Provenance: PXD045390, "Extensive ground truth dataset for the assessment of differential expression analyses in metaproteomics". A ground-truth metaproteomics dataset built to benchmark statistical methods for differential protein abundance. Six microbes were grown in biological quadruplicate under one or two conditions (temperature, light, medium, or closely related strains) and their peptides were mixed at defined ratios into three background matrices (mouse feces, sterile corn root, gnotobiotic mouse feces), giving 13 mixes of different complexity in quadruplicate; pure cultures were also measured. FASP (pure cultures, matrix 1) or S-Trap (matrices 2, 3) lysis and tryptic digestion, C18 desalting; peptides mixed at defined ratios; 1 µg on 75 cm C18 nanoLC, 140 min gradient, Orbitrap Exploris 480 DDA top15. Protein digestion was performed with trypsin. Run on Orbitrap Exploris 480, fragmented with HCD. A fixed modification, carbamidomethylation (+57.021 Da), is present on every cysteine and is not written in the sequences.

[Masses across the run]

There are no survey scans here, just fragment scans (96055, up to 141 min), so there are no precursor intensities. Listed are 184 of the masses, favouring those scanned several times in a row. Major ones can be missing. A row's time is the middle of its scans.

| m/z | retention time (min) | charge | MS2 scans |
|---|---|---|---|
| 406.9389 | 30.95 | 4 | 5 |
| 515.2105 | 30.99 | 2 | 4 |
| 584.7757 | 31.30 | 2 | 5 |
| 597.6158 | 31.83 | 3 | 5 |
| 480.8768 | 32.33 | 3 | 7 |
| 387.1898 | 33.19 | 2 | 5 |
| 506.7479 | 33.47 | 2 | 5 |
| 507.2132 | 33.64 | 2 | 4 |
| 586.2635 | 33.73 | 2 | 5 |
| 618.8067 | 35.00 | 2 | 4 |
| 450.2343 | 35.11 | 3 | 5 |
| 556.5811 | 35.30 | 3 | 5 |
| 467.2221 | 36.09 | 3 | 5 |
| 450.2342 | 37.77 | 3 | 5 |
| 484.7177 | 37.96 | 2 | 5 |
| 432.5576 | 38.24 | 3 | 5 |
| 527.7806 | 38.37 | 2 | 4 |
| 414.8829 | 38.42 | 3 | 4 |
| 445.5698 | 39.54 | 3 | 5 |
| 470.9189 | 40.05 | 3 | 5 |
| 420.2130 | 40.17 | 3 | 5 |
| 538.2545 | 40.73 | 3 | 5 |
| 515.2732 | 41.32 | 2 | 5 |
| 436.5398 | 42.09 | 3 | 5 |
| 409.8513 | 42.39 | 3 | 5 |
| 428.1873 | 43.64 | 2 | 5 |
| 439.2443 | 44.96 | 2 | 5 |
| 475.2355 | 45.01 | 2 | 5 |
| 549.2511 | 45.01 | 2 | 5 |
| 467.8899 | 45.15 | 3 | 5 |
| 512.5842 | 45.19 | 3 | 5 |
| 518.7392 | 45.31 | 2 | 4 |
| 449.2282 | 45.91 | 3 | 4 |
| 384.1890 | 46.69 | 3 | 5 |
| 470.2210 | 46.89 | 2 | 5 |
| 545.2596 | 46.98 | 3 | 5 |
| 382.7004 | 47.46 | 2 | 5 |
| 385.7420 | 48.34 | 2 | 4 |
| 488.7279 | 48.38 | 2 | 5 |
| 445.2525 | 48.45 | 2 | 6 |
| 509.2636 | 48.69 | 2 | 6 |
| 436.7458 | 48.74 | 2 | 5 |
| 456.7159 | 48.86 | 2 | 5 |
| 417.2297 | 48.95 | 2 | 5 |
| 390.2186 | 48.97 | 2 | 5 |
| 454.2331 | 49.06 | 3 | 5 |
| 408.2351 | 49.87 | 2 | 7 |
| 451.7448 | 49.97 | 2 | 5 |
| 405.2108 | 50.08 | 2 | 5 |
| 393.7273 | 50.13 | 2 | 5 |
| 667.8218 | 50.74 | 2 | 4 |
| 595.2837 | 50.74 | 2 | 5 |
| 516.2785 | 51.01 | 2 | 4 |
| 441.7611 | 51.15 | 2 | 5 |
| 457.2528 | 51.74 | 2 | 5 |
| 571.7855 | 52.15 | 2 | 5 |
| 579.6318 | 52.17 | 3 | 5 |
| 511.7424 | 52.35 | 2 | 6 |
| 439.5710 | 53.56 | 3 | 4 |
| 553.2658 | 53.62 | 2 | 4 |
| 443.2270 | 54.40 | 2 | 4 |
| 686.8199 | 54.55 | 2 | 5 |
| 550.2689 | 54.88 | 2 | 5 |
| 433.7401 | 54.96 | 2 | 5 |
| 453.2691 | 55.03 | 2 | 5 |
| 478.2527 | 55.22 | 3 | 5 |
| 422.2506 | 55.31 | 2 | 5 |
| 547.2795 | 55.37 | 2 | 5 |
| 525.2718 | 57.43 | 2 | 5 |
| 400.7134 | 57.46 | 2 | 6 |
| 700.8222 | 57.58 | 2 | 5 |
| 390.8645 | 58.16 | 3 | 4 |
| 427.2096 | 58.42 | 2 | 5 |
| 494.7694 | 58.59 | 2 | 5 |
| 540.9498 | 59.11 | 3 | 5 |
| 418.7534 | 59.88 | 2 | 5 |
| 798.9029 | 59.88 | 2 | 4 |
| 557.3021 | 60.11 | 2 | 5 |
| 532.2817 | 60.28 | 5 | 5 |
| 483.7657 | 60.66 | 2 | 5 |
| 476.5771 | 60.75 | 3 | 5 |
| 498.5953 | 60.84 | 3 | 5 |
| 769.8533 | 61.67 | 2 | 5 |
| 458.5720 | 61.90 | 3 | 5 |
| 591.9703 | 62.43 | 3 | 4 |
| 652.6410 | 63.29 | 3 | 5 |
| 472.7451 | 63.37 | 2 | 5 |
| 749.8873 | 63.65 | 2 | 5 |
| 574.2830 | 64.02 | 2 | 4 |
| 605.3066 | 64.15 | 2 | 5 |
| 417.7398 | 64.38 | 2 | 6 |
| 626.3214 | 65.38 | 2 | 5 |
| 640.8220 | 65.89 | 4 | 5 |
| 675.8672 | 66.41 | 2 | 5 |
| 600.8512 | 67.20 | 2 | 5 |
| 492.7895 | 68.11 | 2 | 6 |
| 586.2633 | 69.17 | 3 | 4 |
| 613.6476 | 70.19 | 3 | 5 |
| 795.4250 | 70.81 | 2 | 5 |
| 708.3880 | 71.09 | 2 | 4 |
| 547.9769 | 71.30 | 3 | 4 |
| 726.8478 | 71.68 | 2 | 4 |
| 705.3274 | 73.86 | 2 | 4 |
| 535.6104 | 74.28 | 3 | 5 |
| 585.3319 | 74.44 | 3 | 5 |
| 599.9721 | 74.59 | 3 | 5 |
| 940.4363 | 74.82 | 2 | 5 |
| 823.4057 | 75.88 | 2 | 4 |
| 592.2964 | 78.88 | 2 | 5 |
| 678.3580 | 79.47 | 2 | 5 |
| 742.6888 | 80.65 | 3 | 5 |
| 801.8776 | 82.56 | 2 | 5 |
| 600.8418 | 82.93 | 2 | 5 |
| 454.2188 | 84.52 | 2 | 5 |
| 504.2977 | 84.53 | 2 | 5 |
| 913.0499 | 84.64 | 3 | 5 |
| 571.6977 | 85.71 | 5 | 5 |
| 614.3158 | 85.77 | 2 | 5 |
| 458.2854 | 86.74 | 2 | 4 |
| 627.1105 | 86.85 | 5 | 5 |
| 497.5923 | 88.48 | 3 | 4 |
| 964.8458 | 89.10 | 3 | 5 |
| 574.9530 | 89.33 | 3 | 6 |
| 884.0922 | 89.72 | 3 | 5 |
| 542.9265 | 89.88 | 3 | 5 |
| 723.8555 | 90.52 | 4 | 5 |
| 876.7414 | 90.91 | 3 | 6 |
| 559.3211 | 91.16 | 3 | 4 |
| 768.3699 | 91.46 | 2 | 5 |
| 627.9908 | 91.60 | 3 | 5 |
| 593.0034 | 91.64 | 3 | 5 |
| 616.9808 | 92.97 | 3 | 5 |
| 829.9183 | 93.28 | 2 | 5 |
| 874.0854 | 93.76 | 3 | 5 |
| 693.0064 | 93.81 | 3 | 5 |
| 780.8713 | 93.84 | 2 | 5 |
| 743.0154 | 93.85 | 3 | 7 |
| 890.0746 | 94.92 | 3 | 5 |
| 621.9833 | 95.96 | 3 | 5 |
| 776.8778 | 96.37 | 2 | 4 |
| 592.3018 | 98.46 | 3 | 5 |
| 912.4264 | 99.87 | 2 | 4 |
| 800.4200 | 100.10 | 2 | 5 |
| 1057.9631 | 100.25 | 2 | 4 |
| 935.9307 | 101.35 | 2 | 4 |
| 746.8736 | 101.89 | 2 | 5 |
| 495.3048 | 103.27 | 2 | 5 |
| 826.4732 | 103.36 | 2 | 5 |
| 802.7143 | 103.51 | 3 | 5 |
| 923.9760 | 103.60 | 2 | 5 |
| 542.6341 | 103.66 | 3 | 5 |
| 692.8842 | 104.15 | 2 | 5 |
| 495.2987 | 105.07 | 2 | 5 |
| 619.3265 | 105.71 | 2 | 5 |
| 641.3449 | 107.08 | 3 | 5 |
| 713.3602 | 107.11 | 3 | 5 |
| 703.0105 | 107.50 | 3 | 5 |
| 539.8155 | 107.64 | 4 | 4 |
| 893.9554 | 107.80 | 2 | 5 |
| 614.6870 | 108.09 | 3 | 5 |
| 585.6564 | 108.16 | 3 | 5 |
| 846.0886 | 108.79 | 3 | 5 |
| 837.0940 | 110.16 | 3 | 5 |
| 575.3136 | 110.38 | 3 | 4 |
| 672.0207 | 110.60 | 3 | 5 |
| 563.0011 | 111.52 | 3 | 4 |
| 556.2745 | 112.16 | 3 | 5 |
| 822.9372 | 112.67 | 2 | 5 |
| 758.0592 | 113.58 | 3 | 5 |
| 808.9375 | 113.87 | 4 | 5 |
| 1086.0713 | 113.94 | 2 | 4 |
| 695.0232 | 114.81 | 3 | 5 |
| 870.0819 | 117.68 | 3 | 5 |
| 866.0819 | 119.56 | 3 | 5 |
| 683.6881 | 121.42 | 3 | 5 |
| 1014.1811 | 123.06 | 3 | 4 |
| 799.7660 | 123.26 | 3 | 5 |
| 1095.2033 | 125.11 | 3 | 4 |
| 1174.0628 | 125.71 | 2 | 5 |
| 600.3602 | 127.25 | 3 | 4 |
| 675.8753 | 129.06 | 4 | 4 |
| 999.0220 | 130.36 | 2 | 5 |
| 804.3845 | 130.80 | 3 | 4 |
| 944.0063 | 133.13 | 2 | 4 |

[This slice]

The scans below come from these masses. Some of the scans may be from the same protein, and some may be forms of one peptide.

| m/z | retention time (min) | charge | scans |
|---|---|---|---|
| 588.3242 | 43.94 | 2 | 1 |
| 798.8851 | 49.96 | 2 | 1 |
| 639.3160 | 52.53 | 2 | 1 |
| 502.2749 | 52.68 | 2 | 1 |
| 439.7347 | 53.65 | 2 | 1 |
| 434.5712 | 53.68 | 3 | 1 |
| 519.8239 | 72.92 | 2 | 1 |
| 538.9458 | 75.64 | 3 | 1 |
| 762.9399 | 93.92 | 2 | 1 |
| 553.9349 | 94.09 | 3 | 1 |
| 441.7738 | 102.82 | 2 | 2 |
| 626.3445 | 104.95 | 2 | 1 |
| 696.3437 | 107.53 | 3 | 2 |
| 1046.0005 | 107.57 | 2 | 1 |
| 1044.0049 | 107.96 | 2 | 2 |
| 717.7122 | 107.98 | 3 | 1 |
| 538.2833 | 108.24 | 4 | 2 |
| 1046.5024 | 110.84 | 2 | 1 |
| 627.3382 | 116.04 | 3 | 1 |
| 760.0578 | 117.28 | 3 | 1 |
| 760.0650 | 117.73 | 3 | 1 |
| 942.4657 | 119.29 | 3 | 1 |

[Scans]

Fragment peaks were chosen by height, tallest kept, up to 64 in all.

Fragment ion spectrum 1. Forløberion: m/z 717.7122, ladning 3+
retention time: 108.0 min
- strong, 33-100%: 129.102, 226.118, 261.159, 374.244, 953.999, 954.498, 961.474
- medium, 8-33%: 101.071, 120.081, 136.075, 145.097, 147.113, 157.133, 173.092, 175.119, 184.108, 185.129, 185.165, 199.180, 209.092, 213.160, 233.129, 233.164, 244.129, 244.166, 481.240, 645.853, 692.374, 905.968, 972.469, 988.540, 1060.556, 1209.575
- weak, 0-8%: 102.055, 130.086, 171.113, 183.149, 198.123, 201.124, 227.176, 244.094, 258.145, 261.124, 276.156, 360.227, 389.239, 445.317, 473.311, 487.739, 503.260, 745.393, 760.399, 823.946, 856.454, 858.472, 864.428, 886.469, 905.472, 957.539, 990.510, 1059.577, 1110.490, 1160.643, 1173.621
Peptide: DKPYQLDDRLEQLFLEK with an M+1 precursor
Match probability: 0.99
Lower-ranked matches: n/a
Protein: Peptidase (RL4068, Q1MBX5, Rhizobium johnstonii)
What each peak is: 101.071 Q immonium, 102.055 E immonium, 120.081 F immonium, 129.102 y1-H2O, 130.086 y1-NH3, 136.075 Y immonium, 147.113 y1, 226.118 b2-H2O, 244.129 b2, 258.145 y2-H2O, 276.156 y2, 374.244 internal LFL, 389.239 y3, 645.853 y10^2, 745.393 b6, 823.946 y13^2, 905.472 y14^2, 905.968 y14^2 isotope, 953.999 y15^2, 954.498 y15^2 isotope

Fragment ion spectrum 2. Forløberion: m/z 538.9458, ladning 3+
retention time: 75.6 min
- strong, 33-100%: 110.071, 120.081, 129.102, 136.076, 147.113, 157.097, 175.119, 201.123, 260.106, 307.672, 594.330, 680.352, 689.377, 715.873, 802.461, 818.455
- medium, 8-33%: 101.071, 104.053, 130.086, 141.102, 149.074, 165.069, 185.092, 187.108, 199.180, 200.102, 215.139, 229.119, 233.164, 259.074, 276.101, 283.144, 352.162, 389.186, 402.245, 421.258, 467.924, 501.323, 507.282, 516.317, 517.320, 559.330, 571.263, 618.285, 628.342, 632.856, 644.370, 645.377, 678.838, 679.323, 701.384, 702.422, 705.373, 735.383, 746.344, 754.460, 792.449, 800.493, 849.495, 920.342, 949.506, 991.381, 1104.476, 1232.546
Peptide: SPAGDPVRIEGDVFR
Match probability: 0.90
Lower-ranked matches: n/a
Protein: Regulatory protein VirG (RL1881, Q1MI35, Rhizobium johnstonii)
What each peak is: 120.081 F immonium, 157.097 a2, 175.119 y1, 185.092 b2, 421.258 y3, 594.330 y10^2, 680.352 y12^2, 715.873 y13^2

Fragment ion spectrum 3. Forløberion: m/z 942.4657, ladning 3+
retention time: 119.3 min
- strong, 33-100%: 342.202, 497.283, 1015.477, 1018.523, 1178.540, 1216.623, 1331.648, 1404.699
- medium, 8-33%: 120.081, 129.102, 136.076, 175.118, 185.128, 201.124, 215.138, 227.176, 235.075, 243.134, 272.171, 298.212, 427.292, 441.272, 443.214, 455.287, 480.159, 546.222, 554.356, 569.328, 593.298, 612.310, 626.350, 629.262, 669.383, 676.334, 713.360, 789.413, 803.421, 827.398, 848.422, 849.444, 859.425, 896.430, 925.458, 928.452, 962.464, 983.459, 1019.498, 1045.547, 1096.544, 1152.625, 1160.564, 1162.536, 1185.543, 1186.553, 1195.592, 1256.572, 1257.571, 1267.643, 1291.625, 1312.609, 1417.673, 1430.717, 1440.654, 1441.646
Peptide: ALLAEAGYPDGFETVLYSTNTDPQPR
Match probability: 0.90
Lower-ranked matches: n/a
Protein: Glutathione-binding protein GsiB (pRL110448, Q1M5T8, Rhizobium johnstonii)
What each peak is: 120.081 F immonium, 136.076 Y immonium, 175.118 y1, 185.128 b2, 272.171 y2, 298.212 b3, 497.283 y4, 546.222 internal PDGFE, 569.328 b6, 612.310 y5, 626.350 b7, 713.360 y6, 789.413 b8, 827.398 y7, 928.452 y8, 1015.477 y9, 1178.540 y10, 1291.625 y11, 1312.609 y24-NH3^2, 1417.673 b14-H2O
Likely co-fragmented peptide: LLDIVDPTPQTVDALM(ox)K (2+, m/z 943.01): 227.176 b2, 342.202 b3, 455.287 b4, 554.356 b5, 593.298 y5, 669.383 b6, 1018.523 y9, 1216.623 y11, 1331.648 y12, 1430.717 y13

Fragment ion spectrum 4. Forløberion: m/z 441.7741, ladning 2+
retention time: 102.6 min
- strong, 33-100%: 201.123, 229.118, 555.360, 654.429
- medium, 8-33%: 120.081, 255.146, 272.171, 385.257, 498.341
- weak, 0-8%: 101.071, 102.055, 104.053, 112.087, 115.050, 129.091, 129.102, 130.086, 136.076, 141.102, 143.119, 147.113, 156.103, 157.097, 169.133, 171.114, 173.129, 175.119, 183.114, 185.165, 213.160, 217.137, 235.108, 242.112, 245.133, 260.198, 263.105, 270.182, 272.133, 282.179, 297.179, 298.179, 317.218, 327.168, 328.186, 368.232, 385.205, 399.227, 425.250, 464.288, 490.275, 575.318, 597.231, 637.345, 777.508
Peptide: EVVGILPR
Match probability: 0.55
Lower-ranked matches: DLVGLLPR [0.35]
What each peak is for the leading candidate: 102.055 a1, 112.087 R-NH3 immonium, 129.102 internal VG-CO, 143.119 internal GI-CO, 157.097 internal VG, 171.114 internal GI, 175.119 y1, 201.123 a2, 229.118 b2, 255.146 y2-NH3, 270.182 internal VGI, 272.171 y2, 328.186 b3, 368.232 y3-NH3, 385.205 b4, 385.257 y3, 498.341 y4, 555.360 y5, 654.429 y6

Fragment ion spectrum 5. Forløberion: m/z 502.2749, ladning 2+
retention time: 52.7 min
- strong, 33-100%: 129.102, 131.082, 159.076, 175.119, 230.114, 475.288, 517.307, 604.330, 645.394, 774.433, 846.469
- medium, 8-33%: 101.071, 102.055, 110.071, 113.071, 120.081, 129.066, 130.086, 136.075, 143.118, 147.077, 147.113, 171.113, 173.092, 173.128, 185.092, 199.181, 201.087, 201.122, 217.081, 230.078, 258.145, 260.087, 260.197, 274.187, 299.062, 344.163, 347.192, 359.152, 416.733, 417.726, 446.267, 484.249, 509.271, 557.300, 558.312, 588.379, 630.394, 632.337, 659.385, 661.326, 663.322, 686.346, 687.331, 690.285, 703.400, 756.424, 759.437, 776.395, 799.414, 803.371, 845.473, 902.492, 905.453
Peptide: TGAEGIGSALK
Match probability: 0.99
Lower-ranked matches: n/a
Protein: Peptidase (RL4068, Q1MBX5, Rhizobium johnstonii)
What each peak is: 102.055 E immonium, 129.102 y1-H2O, 130.086 y1-NH3, 131.082 a2, 147.113 y1, 159.076 b2, 230.114 b3, 258.145 internal IGS, 260.197 y2, 359.152 b4, 475.288 y5, 645.394 y7, 756.424 y8-H2O, 774.433 y8, 845.473 y9, 902.492 y10

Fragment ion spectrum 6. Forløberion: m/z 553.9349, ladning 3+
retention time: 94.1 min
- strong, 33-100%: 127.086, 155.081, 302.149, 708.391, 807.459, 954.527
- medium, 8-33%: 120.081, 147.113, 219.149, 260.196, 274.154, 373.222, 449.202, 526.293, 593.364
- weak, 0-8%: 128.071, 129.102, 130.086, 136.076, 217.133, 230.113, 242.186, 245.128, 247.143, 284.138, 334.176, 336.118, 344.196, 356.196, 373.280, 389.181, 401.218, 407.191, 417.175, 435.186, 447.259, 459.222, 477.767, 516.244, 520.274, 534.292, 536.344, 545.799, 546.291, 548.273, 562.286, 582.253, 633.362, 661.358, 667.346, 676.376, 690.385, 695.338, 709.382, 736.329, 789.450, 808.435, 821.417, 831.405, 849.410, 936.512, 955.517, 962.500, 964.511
Peptide: no confident match
Seems to contain ions of: GPFVDGYLLK (2+, m/z 554.80): 147.113 y1, 155.081 b2, 260.196 y2, 302.149 b3, 373.280 y3, 401.218 b4, 516.244 b5, 536.344 y4, 593.364 y5, 708.391 y6, 736.329 b7, 807.459 y7, 849.410 b8, 954.527 y8, 962.500 b9

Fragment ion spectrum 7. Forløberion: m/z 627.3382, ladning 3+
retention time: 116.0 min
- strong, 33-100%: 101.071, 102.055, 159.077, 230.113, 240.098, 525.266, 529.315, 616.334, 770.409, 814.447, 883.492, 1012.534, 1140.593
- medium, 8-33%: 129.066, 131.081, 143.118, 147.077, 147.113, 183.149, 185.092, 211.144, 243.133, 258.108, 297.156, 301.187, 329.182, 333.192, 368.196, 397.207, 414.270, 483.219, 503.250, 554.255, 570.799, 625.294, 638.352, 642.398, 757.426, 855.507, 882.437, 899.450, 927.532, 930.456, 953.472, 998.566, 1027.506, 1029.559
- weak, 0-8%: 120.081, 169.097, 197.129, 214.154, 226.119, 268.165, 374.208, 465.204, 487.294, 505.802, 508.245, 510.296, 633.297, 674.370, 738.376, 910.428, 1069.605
Peptide: SAAVPAGAADAALGDLPVWK
Match probability: 0.99
Lower-ranked matches: n/a
Protein: Peptidase (RL4068, Q1MBX5, Rhizobium johnstonii)
What each peak is: 131.081 a2, 147.113 y1, 159.077 b2, 226.119 internal PAG, 230.113 b3, 258.108 internal AAD, 268.165 internal AVP, 297.156 internal PAGA, 301.187 a4, 329.182 b4, 333.192 y2, 368.196 internal PAGAA, 483.219 internal PAGAAD, 529.315 y4, 642.398 y5, 757.426 y6, 814.447 y7, 882.437 b11, 927.532 y8, 953.472 b12, 998.566 y9, 1069.605 y10

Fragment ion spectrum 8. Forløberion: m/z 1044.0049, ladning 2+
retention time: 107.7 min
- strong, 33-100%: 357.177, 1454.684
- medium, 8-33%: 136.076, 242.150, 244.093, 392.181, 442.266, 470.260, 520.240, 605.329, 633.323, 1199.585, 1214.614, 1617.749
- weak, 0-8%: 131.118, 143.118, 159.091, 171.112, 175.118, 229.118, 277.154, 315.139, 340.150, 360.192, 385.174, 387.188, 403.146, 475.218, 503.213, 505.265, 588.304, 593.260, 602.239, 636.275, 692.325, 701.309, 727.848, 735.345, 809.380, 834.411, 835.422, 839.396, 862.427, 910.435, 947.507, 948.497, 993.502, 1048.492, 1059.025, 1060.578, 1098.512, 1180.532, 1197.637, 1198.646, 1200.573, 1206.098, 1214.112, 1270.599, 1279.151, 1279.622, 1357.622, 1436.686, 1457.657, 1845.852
Peptide: LQDLYPSATSTAFVADMEK
Match probability: 0.99
Lower-ranked matches: n/a
Protein: Peptidase (RL4068, Q1MBX5, Rhizobium johnstonii)
What each peak is: 136.076 Y immonium, 229.118 internal DL, 242.150 b2, 244.093 internal QD, 277.154 internal LY, 340.150 b3-NH3, 357.177 b3, 392.181 internal DLY, 442.266 a4, 470.260 b4, 520.240 internal QDLY, 593.260 y5, 605.329 a5, 633.323 b5, 692.325 y6, 727.848 y14^2, 809.380 y15^2, 839.396 y7, 910.435 y8, 1098.512 y10, 1270.599 y12, 1357.622 y13, 1436.686 y14-H2O, 1454.684 y14, 1617.749 y15, 1845.852 y17
Likely co-fragmented peptide: AVTDADGAPTLMTGTGQDQVHLLVVCTAER (3+, m/z 1042.84): 171.112 b2, 175.118 y1, 387.188 b4, 636.275 y5, 701.309 b8, 735.345 y6, 834.411 y7, 1060.578 y9, 1197.637 y10

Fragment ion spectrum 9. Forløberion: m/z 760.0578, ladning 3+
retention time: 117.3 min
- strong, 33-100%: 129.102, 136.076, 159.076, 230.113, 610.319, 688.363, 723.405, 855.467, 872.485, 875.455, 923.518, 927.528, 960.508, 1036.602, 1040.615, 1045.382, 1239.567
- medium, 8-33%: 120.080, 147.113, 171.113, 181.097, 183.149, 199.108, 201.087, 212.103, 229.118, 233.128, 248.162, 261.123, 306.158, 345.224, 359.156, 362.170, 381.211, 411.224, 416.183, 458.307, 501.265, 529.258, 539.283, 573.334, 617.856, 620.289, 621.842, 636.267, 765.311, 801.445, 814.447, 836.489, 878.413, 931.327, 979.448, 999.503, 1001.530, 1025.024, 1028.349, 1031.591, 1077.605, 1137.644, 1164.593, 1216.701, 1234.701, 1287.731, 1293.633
Against scan 5, this peptide measures about 1274.62 Da heavier. The peaks in common include that scan's b2, b3 and b4.
Peptide: TGAEGIGSALKEYEALDDIIGR
Match probability: 0.99
Lower-ranked matches: n/a
Protein: Peptidase (RL4068, Q1MBX5, Rhizobium johnstonii)
What each peak is: 136.076 Y immonium, 159.076 b2, 212.103 b3-H2O, 230.113 b3, 345.224 y3, 359.156 b4, 458.307 y4, 501.265 y9^2, 529.258 b6, 573.334 y5, 688.363 y6, 801.445 y7, 872.485 y8, 875.455 y16^2, 960.508 y18^2, 1001.530 y9, 1025.024 y19^2, 1164.593 y10, 1293.633 y11

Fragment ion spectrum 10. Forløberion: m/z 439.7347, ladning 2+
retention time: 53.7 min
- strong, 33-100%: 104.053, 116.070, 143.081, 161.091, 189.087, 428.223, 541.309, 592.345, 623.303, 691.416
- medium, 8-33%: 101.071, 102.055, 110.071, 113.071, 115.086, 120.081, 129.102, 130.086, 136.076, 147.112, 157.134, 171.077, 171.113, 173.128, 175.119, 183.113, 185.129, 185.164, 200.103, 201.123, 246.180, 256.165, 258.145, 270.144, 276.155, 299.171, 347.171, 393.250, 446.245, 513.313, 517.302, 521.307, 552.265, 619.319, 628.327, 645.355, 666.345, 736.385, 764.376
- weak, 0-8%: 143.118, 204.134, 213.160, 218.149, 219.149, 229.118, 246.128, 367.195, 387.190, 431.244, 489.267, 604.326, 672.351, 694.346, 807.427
Peptide: AAIAFEEK
Match probability: 0.99
Lower-ranked matches: n/a
Protein: Peptidase (RL4068, Q1MBX5, Rhizobium johnstonii)
What each peak is: 102.055 E immonium, 115.086 a2, 120.081 F immonium, 129.102 y1-H2O, 130.086 y1-NH3, 143.081 b2, 147.112 y1, 256.165 b3, 258.145 y2-H2O, 276.155 y2, 387.190 y3-H2O, 552.265 y4, 623.303 y5, 736.385 y6, 807.427 y7
Likely co-fragmented peptide: STVAQFVK (2+, m/z 440.25): 189.087 b2, 246.180 y2, 393.250 y3, 521.307 y4, 592.345 y5, 691.416 y6

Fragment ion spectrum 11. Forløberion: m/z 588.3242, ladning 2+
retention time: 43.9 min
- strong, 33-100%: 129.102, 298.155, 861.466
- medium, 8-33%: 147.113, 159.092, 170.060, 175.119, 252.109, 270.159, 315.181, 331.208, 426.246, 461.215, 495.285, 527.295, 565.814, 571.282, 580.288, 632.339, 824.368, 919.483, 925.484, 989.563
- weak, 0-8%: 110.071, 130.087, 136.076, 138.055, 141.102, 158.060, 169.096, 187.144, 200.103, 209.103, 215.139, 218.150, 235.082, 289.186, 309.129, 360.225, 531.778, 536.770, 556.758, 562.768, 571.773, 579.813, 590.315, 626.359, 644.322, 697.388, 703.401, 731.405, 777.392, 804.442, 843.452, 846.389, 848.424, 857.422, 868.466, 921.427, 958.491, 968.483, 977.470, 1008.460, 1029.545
Peptide: WKGTLTEAAAK
Match probability: 0.99
Lower-ranked matches: n/a
Protein: Peptidase (RL4068, Q1MBX5, Rhizobium johnstonii)
What each peak is: 129.102 y1-H2O, 130.087 y1-NH3, 147.113 y1, 159.092 W immonium, 187.144 internal TL-CO, 215.139 internal TL, 218.150 y2, 289.186 y3, 298.155 b2-NH3, 315.181 b2, 360.225 y4, 495.285 y10^2, 579.813 p-NH3^2, 590.315 y6, 703.401 y7, 804.442 y8, 843.452 y9-H2O, 861.466 y9, 958.491 b9, 989.563 y10, 1029.545 b10

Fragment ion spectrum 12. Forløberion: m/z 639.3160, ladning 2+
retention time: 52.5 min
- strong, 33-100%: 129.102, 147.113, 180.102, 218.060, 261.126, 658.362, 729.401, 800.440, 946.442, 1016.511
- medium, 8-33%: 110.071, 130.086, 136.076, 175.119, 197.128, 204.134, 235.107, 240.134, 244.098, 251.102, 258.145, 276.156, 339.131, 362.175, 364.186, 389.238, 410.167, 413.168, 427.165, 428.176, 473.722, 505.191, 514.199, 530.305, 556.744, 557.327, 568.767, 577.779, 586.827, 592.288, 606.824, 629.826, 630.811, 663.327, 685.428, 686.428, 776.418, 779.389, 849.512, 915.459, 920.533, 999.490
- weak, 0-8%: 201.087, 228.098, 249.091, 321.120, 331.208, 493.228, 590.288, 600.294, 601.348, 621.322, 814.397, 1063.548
Peptide: unknown

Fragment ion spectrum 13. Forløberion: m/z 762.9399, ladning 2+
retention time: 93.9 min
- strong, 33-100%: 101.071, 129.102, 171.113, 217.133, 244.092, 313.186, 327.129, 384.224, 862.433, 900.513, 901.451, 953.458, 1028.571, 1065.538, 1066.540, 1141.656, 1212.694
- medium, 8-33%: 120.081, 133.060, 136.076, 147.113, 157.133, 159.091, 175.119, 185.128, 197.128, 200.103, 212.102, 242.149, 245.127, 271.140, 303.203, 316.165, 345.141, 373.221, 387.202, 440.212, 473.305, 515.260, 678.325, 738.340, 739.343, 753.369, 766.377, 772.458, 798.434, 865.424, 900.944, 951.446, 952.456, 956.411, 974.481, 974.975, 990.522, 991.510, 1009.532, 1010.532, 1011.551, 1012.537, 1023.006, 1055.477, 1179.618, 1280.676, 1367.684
Peptide: IAQAIQQDLAAVGVK
Match probability: 0.99
Lower-ranked matches: n/a
Protein: Glutathione-binding protein GsiB (pRL110448, Q1M5T8, Rhizobium johnstonii)
What each peak is: 101.071 Q immonium, 129.102 y1-H2O, 147.113 y1, 157.133 a2, 185.128 b2, 271.140 internal AQA, 303.203 y3, 313.186 b3, 384.224 b4, 473.305 y5, 772.458 y8, 900.513 y9, 1011.551 y10-NH3, 1028.571 y10, 1141.656 y11, 1212.694 y12
Likely co-fragmented peptide: LGAPFAAQYYDVKPDM(ox)ITAAK (3+, m/z 762.72): 171.113 b2, 242.149 b3, 862.433 y8, 990.522 y9, 1367.684 y12

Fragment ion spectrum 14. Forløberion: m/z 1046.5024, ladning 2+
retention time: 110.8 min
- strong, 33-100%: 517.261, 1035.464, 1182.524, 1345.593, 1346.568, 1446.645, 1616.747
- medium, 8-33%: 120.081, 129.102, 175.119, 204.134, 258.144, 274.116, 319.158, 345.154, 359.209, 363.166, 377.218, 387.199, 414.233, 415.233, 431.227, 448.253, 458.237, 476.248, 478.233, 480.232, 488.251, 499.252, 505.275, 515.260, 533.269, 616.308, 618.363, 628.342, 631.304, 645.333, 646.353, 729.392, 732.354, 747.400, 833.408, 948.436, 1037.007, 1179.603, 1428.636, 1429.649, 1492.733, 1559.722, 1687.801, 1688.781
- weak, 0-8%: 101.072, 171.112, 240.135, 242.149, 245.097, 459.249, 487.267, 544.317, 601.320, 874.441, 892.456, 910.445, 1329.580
Peptide: LGSFAGLTYFSDTTNPTN(deam)GK
Match probability: 0.98
Lower-ranked matches: n/a
Protein: Peptidase (RL4068, Q1MBX5, Rhizobium johnstonii)
What each peak is: 120.081 F immonium, 129.102 y1-H2O, 171.112 b2, 204.134 y2, 240.135 b3-H2O, 242.149 internal AGL, 258.144 b3, 319.158 y3, 363.166 internal GSFA, 387.199 b4-H2O, 448.253 a5, 458.237 b5-H2O, 476.248 b5, 499.252 y5-H2O, 505.275 a6, 515.260 b6-H2O, 517.261 y5, 533.269 b6, 618.363 a7, 628.342 b7-H2O, 631.304 y6, 646.353 b7, 729.392 b8-H2O, 732.354 y7, 747.400 b8, 833.408 y8, 892.456 b9-H2O, 948.436 y9, 1035.464 y10, 1182.524 y11, 1345.593 y12, 1428.636 y13-H2O, 1429.649 y13-H2O isotope, 1446.645 y13, 1559.722 y14, 1616.747 y15, 1687.801 y16

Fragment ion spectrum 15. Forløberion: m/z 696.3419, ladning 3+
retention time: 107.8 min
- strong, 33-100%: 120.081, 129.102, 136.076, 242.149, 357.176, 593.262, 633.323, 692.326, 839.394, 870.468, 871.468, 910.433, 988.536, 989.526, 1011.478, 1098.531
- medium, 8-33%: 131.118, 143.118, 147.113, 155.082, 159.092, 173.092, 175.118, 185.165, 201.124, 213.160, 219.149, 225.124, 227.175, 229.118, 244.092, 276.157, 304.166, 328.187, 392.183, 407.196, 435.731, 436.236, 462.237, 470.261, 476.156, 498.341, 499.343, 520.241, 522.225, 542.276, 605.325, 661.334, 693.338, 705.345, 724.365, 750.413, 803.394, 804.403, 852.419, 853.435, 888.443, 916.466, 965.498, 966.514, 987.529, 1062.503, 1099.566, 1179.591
Same neutral mass as scan 8, at another charge and at about the same time. Recurring here: scan 8's b2, b3, b4, b5, y5, y6, y7 and y8.
Peptide: LQDLYPSATSTAFVADMEK
Match probability: 0.99
Lower-ranked matches: n/a
Protein: Peptidase (RL4068, Q1MBX5, Rhizobium johnstonii)
What each peak is: 120.081 F immonium, 129.102 y1-H2O, 136.076 Y immonium, 147.113 y1, 155.082 internal AT-H2O, 173.092 internal AT, 201.124 internal DL-CO, 225.124 b2-NH3, 229.118 internal DL, 242.149 b2, 244.092 internal QD, 276.157 y2, 357.176 b3, 392.183 internal DLY, 407.196 y3, 470.261 b4, 520.241 internal QDLY, 522.225 y4, 593.262 y5, 605.325 a5, 633.323 b5, 692.326 y6, 839.394 y7, 888.443 b8, 910.433 y8, 1011.478 y9

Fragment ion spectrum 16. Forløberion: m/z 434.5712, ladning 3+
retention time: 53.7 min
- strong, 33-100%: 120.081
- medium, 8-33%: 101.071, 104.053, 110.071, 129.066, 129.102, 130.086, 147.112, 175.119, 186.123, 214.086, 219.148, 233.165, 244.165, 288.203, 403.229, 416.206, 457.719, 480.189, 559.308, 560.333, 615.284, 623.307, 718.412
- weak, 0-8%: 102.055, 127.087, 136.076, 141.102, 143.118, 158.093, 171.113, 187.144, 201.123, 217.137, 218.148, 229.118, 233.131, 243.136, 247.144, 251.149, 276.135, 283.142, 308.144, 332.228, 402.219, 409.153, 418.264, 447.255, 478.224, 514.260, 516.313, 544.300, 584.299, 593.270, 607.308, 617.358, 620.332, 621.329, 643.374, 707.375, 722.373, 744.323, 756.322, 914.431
Peptide: MRQPATTIDLR
Match probability: 0.99
Lower-ranked matches: n/a
Protein: ECF sigma factor (RL3509, Q1MDI0, Rhizobium johnstonii)
What each peak is: 101.071 Q immonium, 104.053 M immonium, 158.093 y1-NH3, 175.119 y1, 288.203 y2, 403.229 y3, 416.206 b3, 516.313 y4, 584.299 b5, 617.358 y5, 718.412 y6
Likely co-fragmented peptide: FM(ox)NAIM(ox)LDGKK (3+, m/z 433.89): 147.112 y1, 332.228 y3, 409.153 b3, 447.255 y4, 480.189 b4, 593.270 b5, 707.375 y6

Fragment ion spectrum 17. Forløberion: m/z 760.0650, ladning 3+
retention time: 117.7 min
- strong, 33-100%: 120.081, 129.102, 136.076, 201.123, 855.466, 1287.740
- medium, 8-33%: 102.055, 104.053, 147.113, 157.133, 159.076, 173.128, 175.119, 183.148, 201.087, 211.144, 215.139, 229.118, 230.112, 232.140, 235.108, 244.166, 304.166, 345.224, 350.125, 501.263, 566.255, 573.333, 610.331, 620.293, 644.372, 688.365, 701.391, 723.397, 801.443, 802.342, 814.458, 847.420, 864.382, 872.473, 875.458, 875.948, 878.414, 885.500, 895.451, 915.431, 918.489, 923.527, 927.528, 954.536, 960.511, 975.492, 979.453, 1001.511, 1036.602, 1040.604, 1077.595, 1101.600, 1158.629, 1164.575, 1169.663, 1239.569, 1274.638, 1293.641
Same precursor as scan 9 and at about the same time. Recurring here: that scan's y7, y8, y9, y9^2, y10, y11, y16^2 and y18^2.
Peptide: TGAEGIGSALKEYEALDDIIGR
Match probability: 0.90
Lower-ranked matches: n/a
Protein: Peptidase (RL4068, Q1MBX5, Rhizobium johnstonii)
What each peak is: 102.055 E immonium, 136.076 Y immonium, 159.076 b2, 175.119 y1, 230.112 b3, 232.140 y2, 345.224 y3, 501.263 y9^2, 573.333 y5, 688.365 y6, 801.443 y7, 855.466 y8-NH3, 872.473 y8, 875.458 y16^2, 960.511 y18^2, 1001.511 y9, 1164.575 y10, 1293.641 y11

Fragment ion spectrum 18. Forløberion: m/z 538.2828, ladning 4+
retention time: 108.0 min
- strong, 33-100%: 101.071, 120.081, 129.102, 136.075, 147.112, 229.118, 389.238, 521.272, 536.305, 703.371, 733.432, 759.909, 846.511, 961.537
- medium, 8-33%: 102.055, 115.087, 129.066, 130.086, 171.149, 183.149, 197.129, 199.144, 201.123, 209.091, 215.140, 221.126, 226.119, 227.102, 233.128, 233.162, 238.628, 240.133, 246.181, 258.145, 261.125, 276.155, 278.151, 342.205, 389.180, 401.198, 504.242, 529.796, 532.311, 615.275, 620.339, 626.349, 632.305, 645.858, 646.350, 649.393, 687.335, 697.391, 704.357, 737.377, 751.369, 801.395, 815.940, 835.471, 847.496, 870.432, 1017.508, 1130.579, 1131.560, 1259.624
Peptide: DKPYQLDDRLEQLFLEK
Match probability: 0.99
Lower-ranked matches: n/a
Protein: Peptidase (RL4068, Q1MBX5, Rhizobium johnstonii)
What each peak is: 101.071 Q immonium, 102.055 E immonium, 120.081 F immonium, 129.102 y1-H2O, 130.086 y1-NH3, 136.075 Y immonium, 147.112 y1, 201.123 internal LD-CO, 226.119 b2-H2O, 227.102 b2-NH3, 229.118 internal LD, 233.128 internal PY-CO, 258.145 y2-H2O, 261.125 internal PY, 276.155 y2, 389.180 internal PYQ, 389.238 y3, 504.242 b4, 536.305 y4, 615.275 b5-NH3, 632.305 b5, 645.858 y10^2, 649.393 y5, 687.335 b11^2, 703.371 y11^2, 751.369 b12^2, 759.909 y12^2, 1131.560 b9

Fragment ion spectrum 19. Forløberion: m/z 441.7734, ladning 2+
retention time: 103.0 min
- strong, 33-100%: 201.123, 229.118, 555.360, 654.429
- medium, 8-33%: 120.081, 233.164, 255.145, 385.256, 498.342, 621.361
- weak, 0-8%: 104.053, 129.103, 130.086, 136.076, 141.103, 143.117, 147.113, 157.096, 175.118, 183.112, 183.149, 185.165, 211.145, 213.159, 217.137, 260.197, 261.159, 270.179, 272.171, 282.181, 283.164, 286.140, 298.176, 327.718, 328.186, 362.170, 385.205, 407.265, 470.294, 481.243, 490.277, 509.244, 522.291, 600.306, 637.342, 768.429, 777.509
Peptide: EVVGILPR
Match probability: 0.50
Lower-ranked matches: DLVGLLPR [0.35]
What each peak is for the leading candidate: 129.103 internal VG-CO, 157.096 internal VG, 175.118 y1, 183.149 internal LP-CO, 201.123 a2, 211.145 internal LP, 229.118 b2, 255.145 y2-NH3, 270.179 internal VGI, 272.171 y2, 327.718 y6^2, 328.186 b3, 385.205 b4, 385.256 y3, 498.342 y4, 555.360 y5, 654.429 y6

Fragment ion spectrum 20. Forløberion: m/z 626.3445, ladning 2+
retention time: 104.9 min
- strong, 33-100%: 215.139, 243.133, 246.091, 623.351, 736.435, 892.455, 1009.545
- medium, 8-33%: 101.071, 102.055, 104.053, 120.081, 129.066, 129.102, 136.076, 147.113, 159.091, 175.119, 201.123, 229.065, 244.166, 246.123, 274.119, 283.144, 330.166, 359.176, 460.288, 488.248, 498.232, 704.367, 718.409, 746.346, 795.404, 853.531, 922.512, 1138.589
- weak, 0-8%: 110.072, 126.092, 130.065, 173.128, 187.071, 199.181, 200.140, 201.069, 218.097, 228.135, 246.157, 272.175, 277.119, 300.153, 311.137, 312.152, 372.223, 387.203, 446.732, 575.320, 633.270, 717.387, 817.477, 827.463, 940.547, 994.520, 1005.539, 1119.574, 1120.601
Peptide: LESWIYTLAR
Match probability: 0.90
Lower-ranked matches: n/a
Protein: ECF sigma factor (RL3509, Q1MDI0, Rhizobium johnstonii)
What each peak is: 102.055 E immonium, 136.076 Y immonium, 159.091 W immonium, 175.119 y1, 215.139 a2, 243.133 b2, 246.123 internal SW-CO, 246.157 y2, 274.119 internal SW, 312.152 b3-H2O, 330.166 b3, 387.203 internal SWI, 460.288 y4, 498.232 b4-H2O, 623.351 y5, 736.435 y6, 922.512 y7, 1009.545 y8, 1138.589 y9
Likely co-fragmented peptide: MNLPGYEWLK (2+, m/z 625.81): 147.113 y1, 246.091 b2, 359.176 b3, 575.320 y4, 795.404 y6, 892.455 y7, 1005.539 y8

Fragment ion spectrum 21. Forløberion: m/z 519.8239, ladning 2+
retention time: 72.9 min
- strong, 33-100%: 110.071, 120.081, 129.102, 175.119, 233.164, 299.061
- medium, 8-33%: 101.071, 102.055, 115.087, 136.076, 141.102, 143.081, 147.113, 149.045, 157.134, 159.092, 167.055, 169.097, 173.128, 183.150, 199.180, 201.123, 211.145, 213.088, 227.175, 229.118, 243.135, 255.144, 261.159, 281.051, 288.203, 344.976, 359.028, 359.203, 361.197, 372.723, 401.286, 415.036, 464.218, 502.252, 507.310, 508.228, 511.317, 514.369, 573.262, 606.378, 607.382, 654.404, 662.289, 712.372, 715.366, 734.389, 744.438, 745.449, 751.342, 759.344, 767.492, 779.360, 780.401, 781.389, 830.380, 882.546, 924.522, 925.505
Peptide: RDLVGLLPR
Match probability: 0.90
Lower-ranked matches: n/a
Protein: ECF sigma factor (RL3509, Q1MDI0, Rhizobium johnstonii)
What each peak is: 175.119 y1, 255.144 y2-NH3, 511.317 p-NH3^2, 654.404 b6, 767.492 b7, 882.546 y8

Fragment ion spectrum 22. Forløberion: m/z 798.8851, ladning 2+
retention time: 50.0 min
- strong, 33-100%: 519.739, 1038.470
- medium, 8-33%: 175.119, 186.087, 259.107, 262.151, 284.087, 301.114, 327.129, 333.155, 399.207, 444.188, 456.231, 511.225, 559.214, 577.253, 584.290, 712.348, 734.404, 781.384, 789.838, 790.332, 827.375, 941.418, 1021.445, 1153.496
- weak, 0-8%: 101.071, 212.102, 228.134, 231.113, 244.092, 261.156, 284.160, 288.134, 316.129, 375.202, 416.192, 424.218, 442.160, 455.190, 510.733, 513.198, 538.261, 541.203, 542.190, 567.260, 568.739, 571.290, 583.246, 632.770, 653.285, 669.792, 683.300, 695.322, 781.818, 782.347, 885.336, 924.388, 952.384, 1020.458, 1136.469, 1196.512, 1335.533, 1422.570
Peptide: unassigned

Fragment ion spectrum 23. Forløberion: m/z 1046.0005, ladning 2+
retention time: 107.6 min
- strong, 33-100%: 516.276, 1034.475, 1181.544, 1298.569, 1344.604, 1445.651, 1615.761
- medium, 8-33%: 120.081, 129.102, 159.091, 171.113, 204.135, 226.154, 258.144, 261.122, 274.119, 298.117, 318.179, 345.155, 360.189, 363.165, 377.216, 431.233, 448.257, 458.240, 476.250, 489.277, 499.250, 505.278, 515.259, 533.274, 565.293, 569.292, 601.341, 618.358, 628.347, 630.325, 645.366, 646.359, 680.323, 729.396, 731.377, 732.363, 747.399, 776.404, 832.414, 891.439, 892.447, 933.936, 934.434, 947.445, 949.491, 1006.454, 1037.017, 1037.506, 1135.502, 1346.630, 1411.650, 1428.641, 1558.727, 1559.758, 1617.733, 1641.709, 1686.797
Compared with scan 14, this peptide measures about 1.00 Da lighter. Recurring here: that scan's b2, b3, b5, b6, b7, b8 and y2. Moved by the same mass: scan 14's y8 to 832.414, y9 to 947.445, y10 to 1034.475, y11 to 1181.544, y12 to 1344.604.
Peptide: LGSFAGLTYFSDTTNPTNGK
Match probability: 0.99
Lower-ranked matches: n/a
Protein: Peptidase (RL4068, Q1MBX5, Rhizobium johnstonii)
What each peak is: 120.081 F immonium, 129.102 y1-H2O, 171.113 b2, 204.135 y2, 258.144 b3, 318.179 y3, 363.165 internal GSFA, 448.257 a5, 458.240 b5-H2O, 476.250 b5, 499.250 y5-NH3, 505.278 a6, 515.259 b6-H2O, 516.276 y5, 533.274 b6, 618.358 a7, 628.347 b7-H2O, 630.325 y6, 646.359 b7, 729.396 b8-H2O, 731.377 y7, 747.399 b8, 832.414 y8, 892.447 b9-H2O, 947.445 y9, 1034.475 y10, 1037.017 p-H2O^2, 1037.506 p-NH3^2, 1181.544 y11, 1344.604 y12, 1428.641 y13-NH3, 1445.651 y13, 1558.727 y14, 1615.761 y15, 1686.797 y16

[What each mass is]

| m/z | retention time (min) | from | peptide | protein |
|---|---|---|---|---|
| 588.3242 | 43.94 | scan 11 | WKGTLTEAAAK | Peptidase (Q1MBX5) |
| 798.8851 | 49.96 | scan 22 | unassigned | - |
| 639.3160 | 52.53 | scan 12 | unassigned | - |
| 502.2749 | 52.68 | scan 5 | TGAEGIGSALK | Peptidase (Q1MBX5) |
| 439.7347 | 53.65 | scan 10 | AAIAFEEK | Peptidase (Q1MBX5) |
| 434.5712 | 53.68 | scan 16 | MRQPATTIDLR | ECF sigma factor (Q1MDI0) |
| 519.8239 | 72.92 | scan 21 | RDLVGLLPR | ECF sigma factor (Q1MDI0) |
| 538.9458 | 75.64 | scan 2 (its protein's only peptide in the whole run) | SPAGDPVRIEGDVFR | Regulatory protein VirG (Q1MI35) (rests on one peptide) |
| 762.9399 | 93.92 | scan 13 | IAQAIQQDLAAVGVK | Glutathione-binding protein GsiB (Q1M5T8) |
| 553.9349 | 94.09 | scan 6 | unassigned | - |
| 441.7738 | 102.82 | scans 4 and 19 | EVVGILPR (uncertain) | - |
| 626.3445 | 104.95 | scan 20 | LESWIYTLAR | ECF sigma factor (Q1MDI0) |
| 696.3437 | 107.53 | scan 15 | LQDLYPSATSTAFVADMEK | Peptidase (Q1MBX5) |
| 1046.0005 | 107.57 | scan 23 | LGSFAGLTYFSDTTNPTNGK | Peptidase (Q1MBX5) |
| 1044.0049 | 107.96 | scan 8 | LQDLYPSATSTAFVADMEK | Peptidase (Q1MBX5) |
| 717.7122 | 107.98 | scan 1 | DKPYQLDDRLEQLFLEK with an M+1 precursor | Peptidase (Q1MBX5) |
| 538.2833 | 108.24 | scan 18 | DKPYQLDDRLEQLFLEK | Peptidase (Q1MBX5) |
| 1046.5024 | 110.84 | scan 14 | LGSFAGLTYFSDTTNPTN(deam)GK | Peptidase (Q1MBX5) |
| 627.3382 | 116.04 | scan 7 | SAAVPAGAADAALGDLPVWK | Peptidase (Q1MBX5) |
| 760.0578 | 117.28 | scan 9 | TGAEGIGSALKEYEALDDIIGR | Peptidase (Q1MBX5) |
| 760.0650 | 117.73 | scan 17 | TGAEGIGSALKEYEALDDIIGR | Peptidase (Q1MBX5) |
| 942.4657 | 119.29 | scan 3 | ALLAEAGYPDGFETVLYSTNTDPQPR | Glutathione-binding protein GsiB (Q1M5T8) |

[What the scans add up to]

- Scans 1, 5, 7, 8, 9, 10, 11, 14, 15, 17, 18 and 23: 8 peptides of Peptidase (RL4068, Q1MBX5, Rhizobium johnstonii). These scans cover residues 13-51, 55-115 and 169-185 of its 618 residues.
- Scans 3 and 13: 2 peptides of Glutathione-binding protein GsiB (pRL110448, Q1M5T8, Rhizobium johnstonii). These scans cover residues 358-398 of its 539 residues.
- Scans 16, 20 and 21: 3 peptides of ECF sigma factor (RL3509, Q1MDI0, Rhizobium johnstonii). These scans cover residues 1-20 and 59-68 of its 169 residues.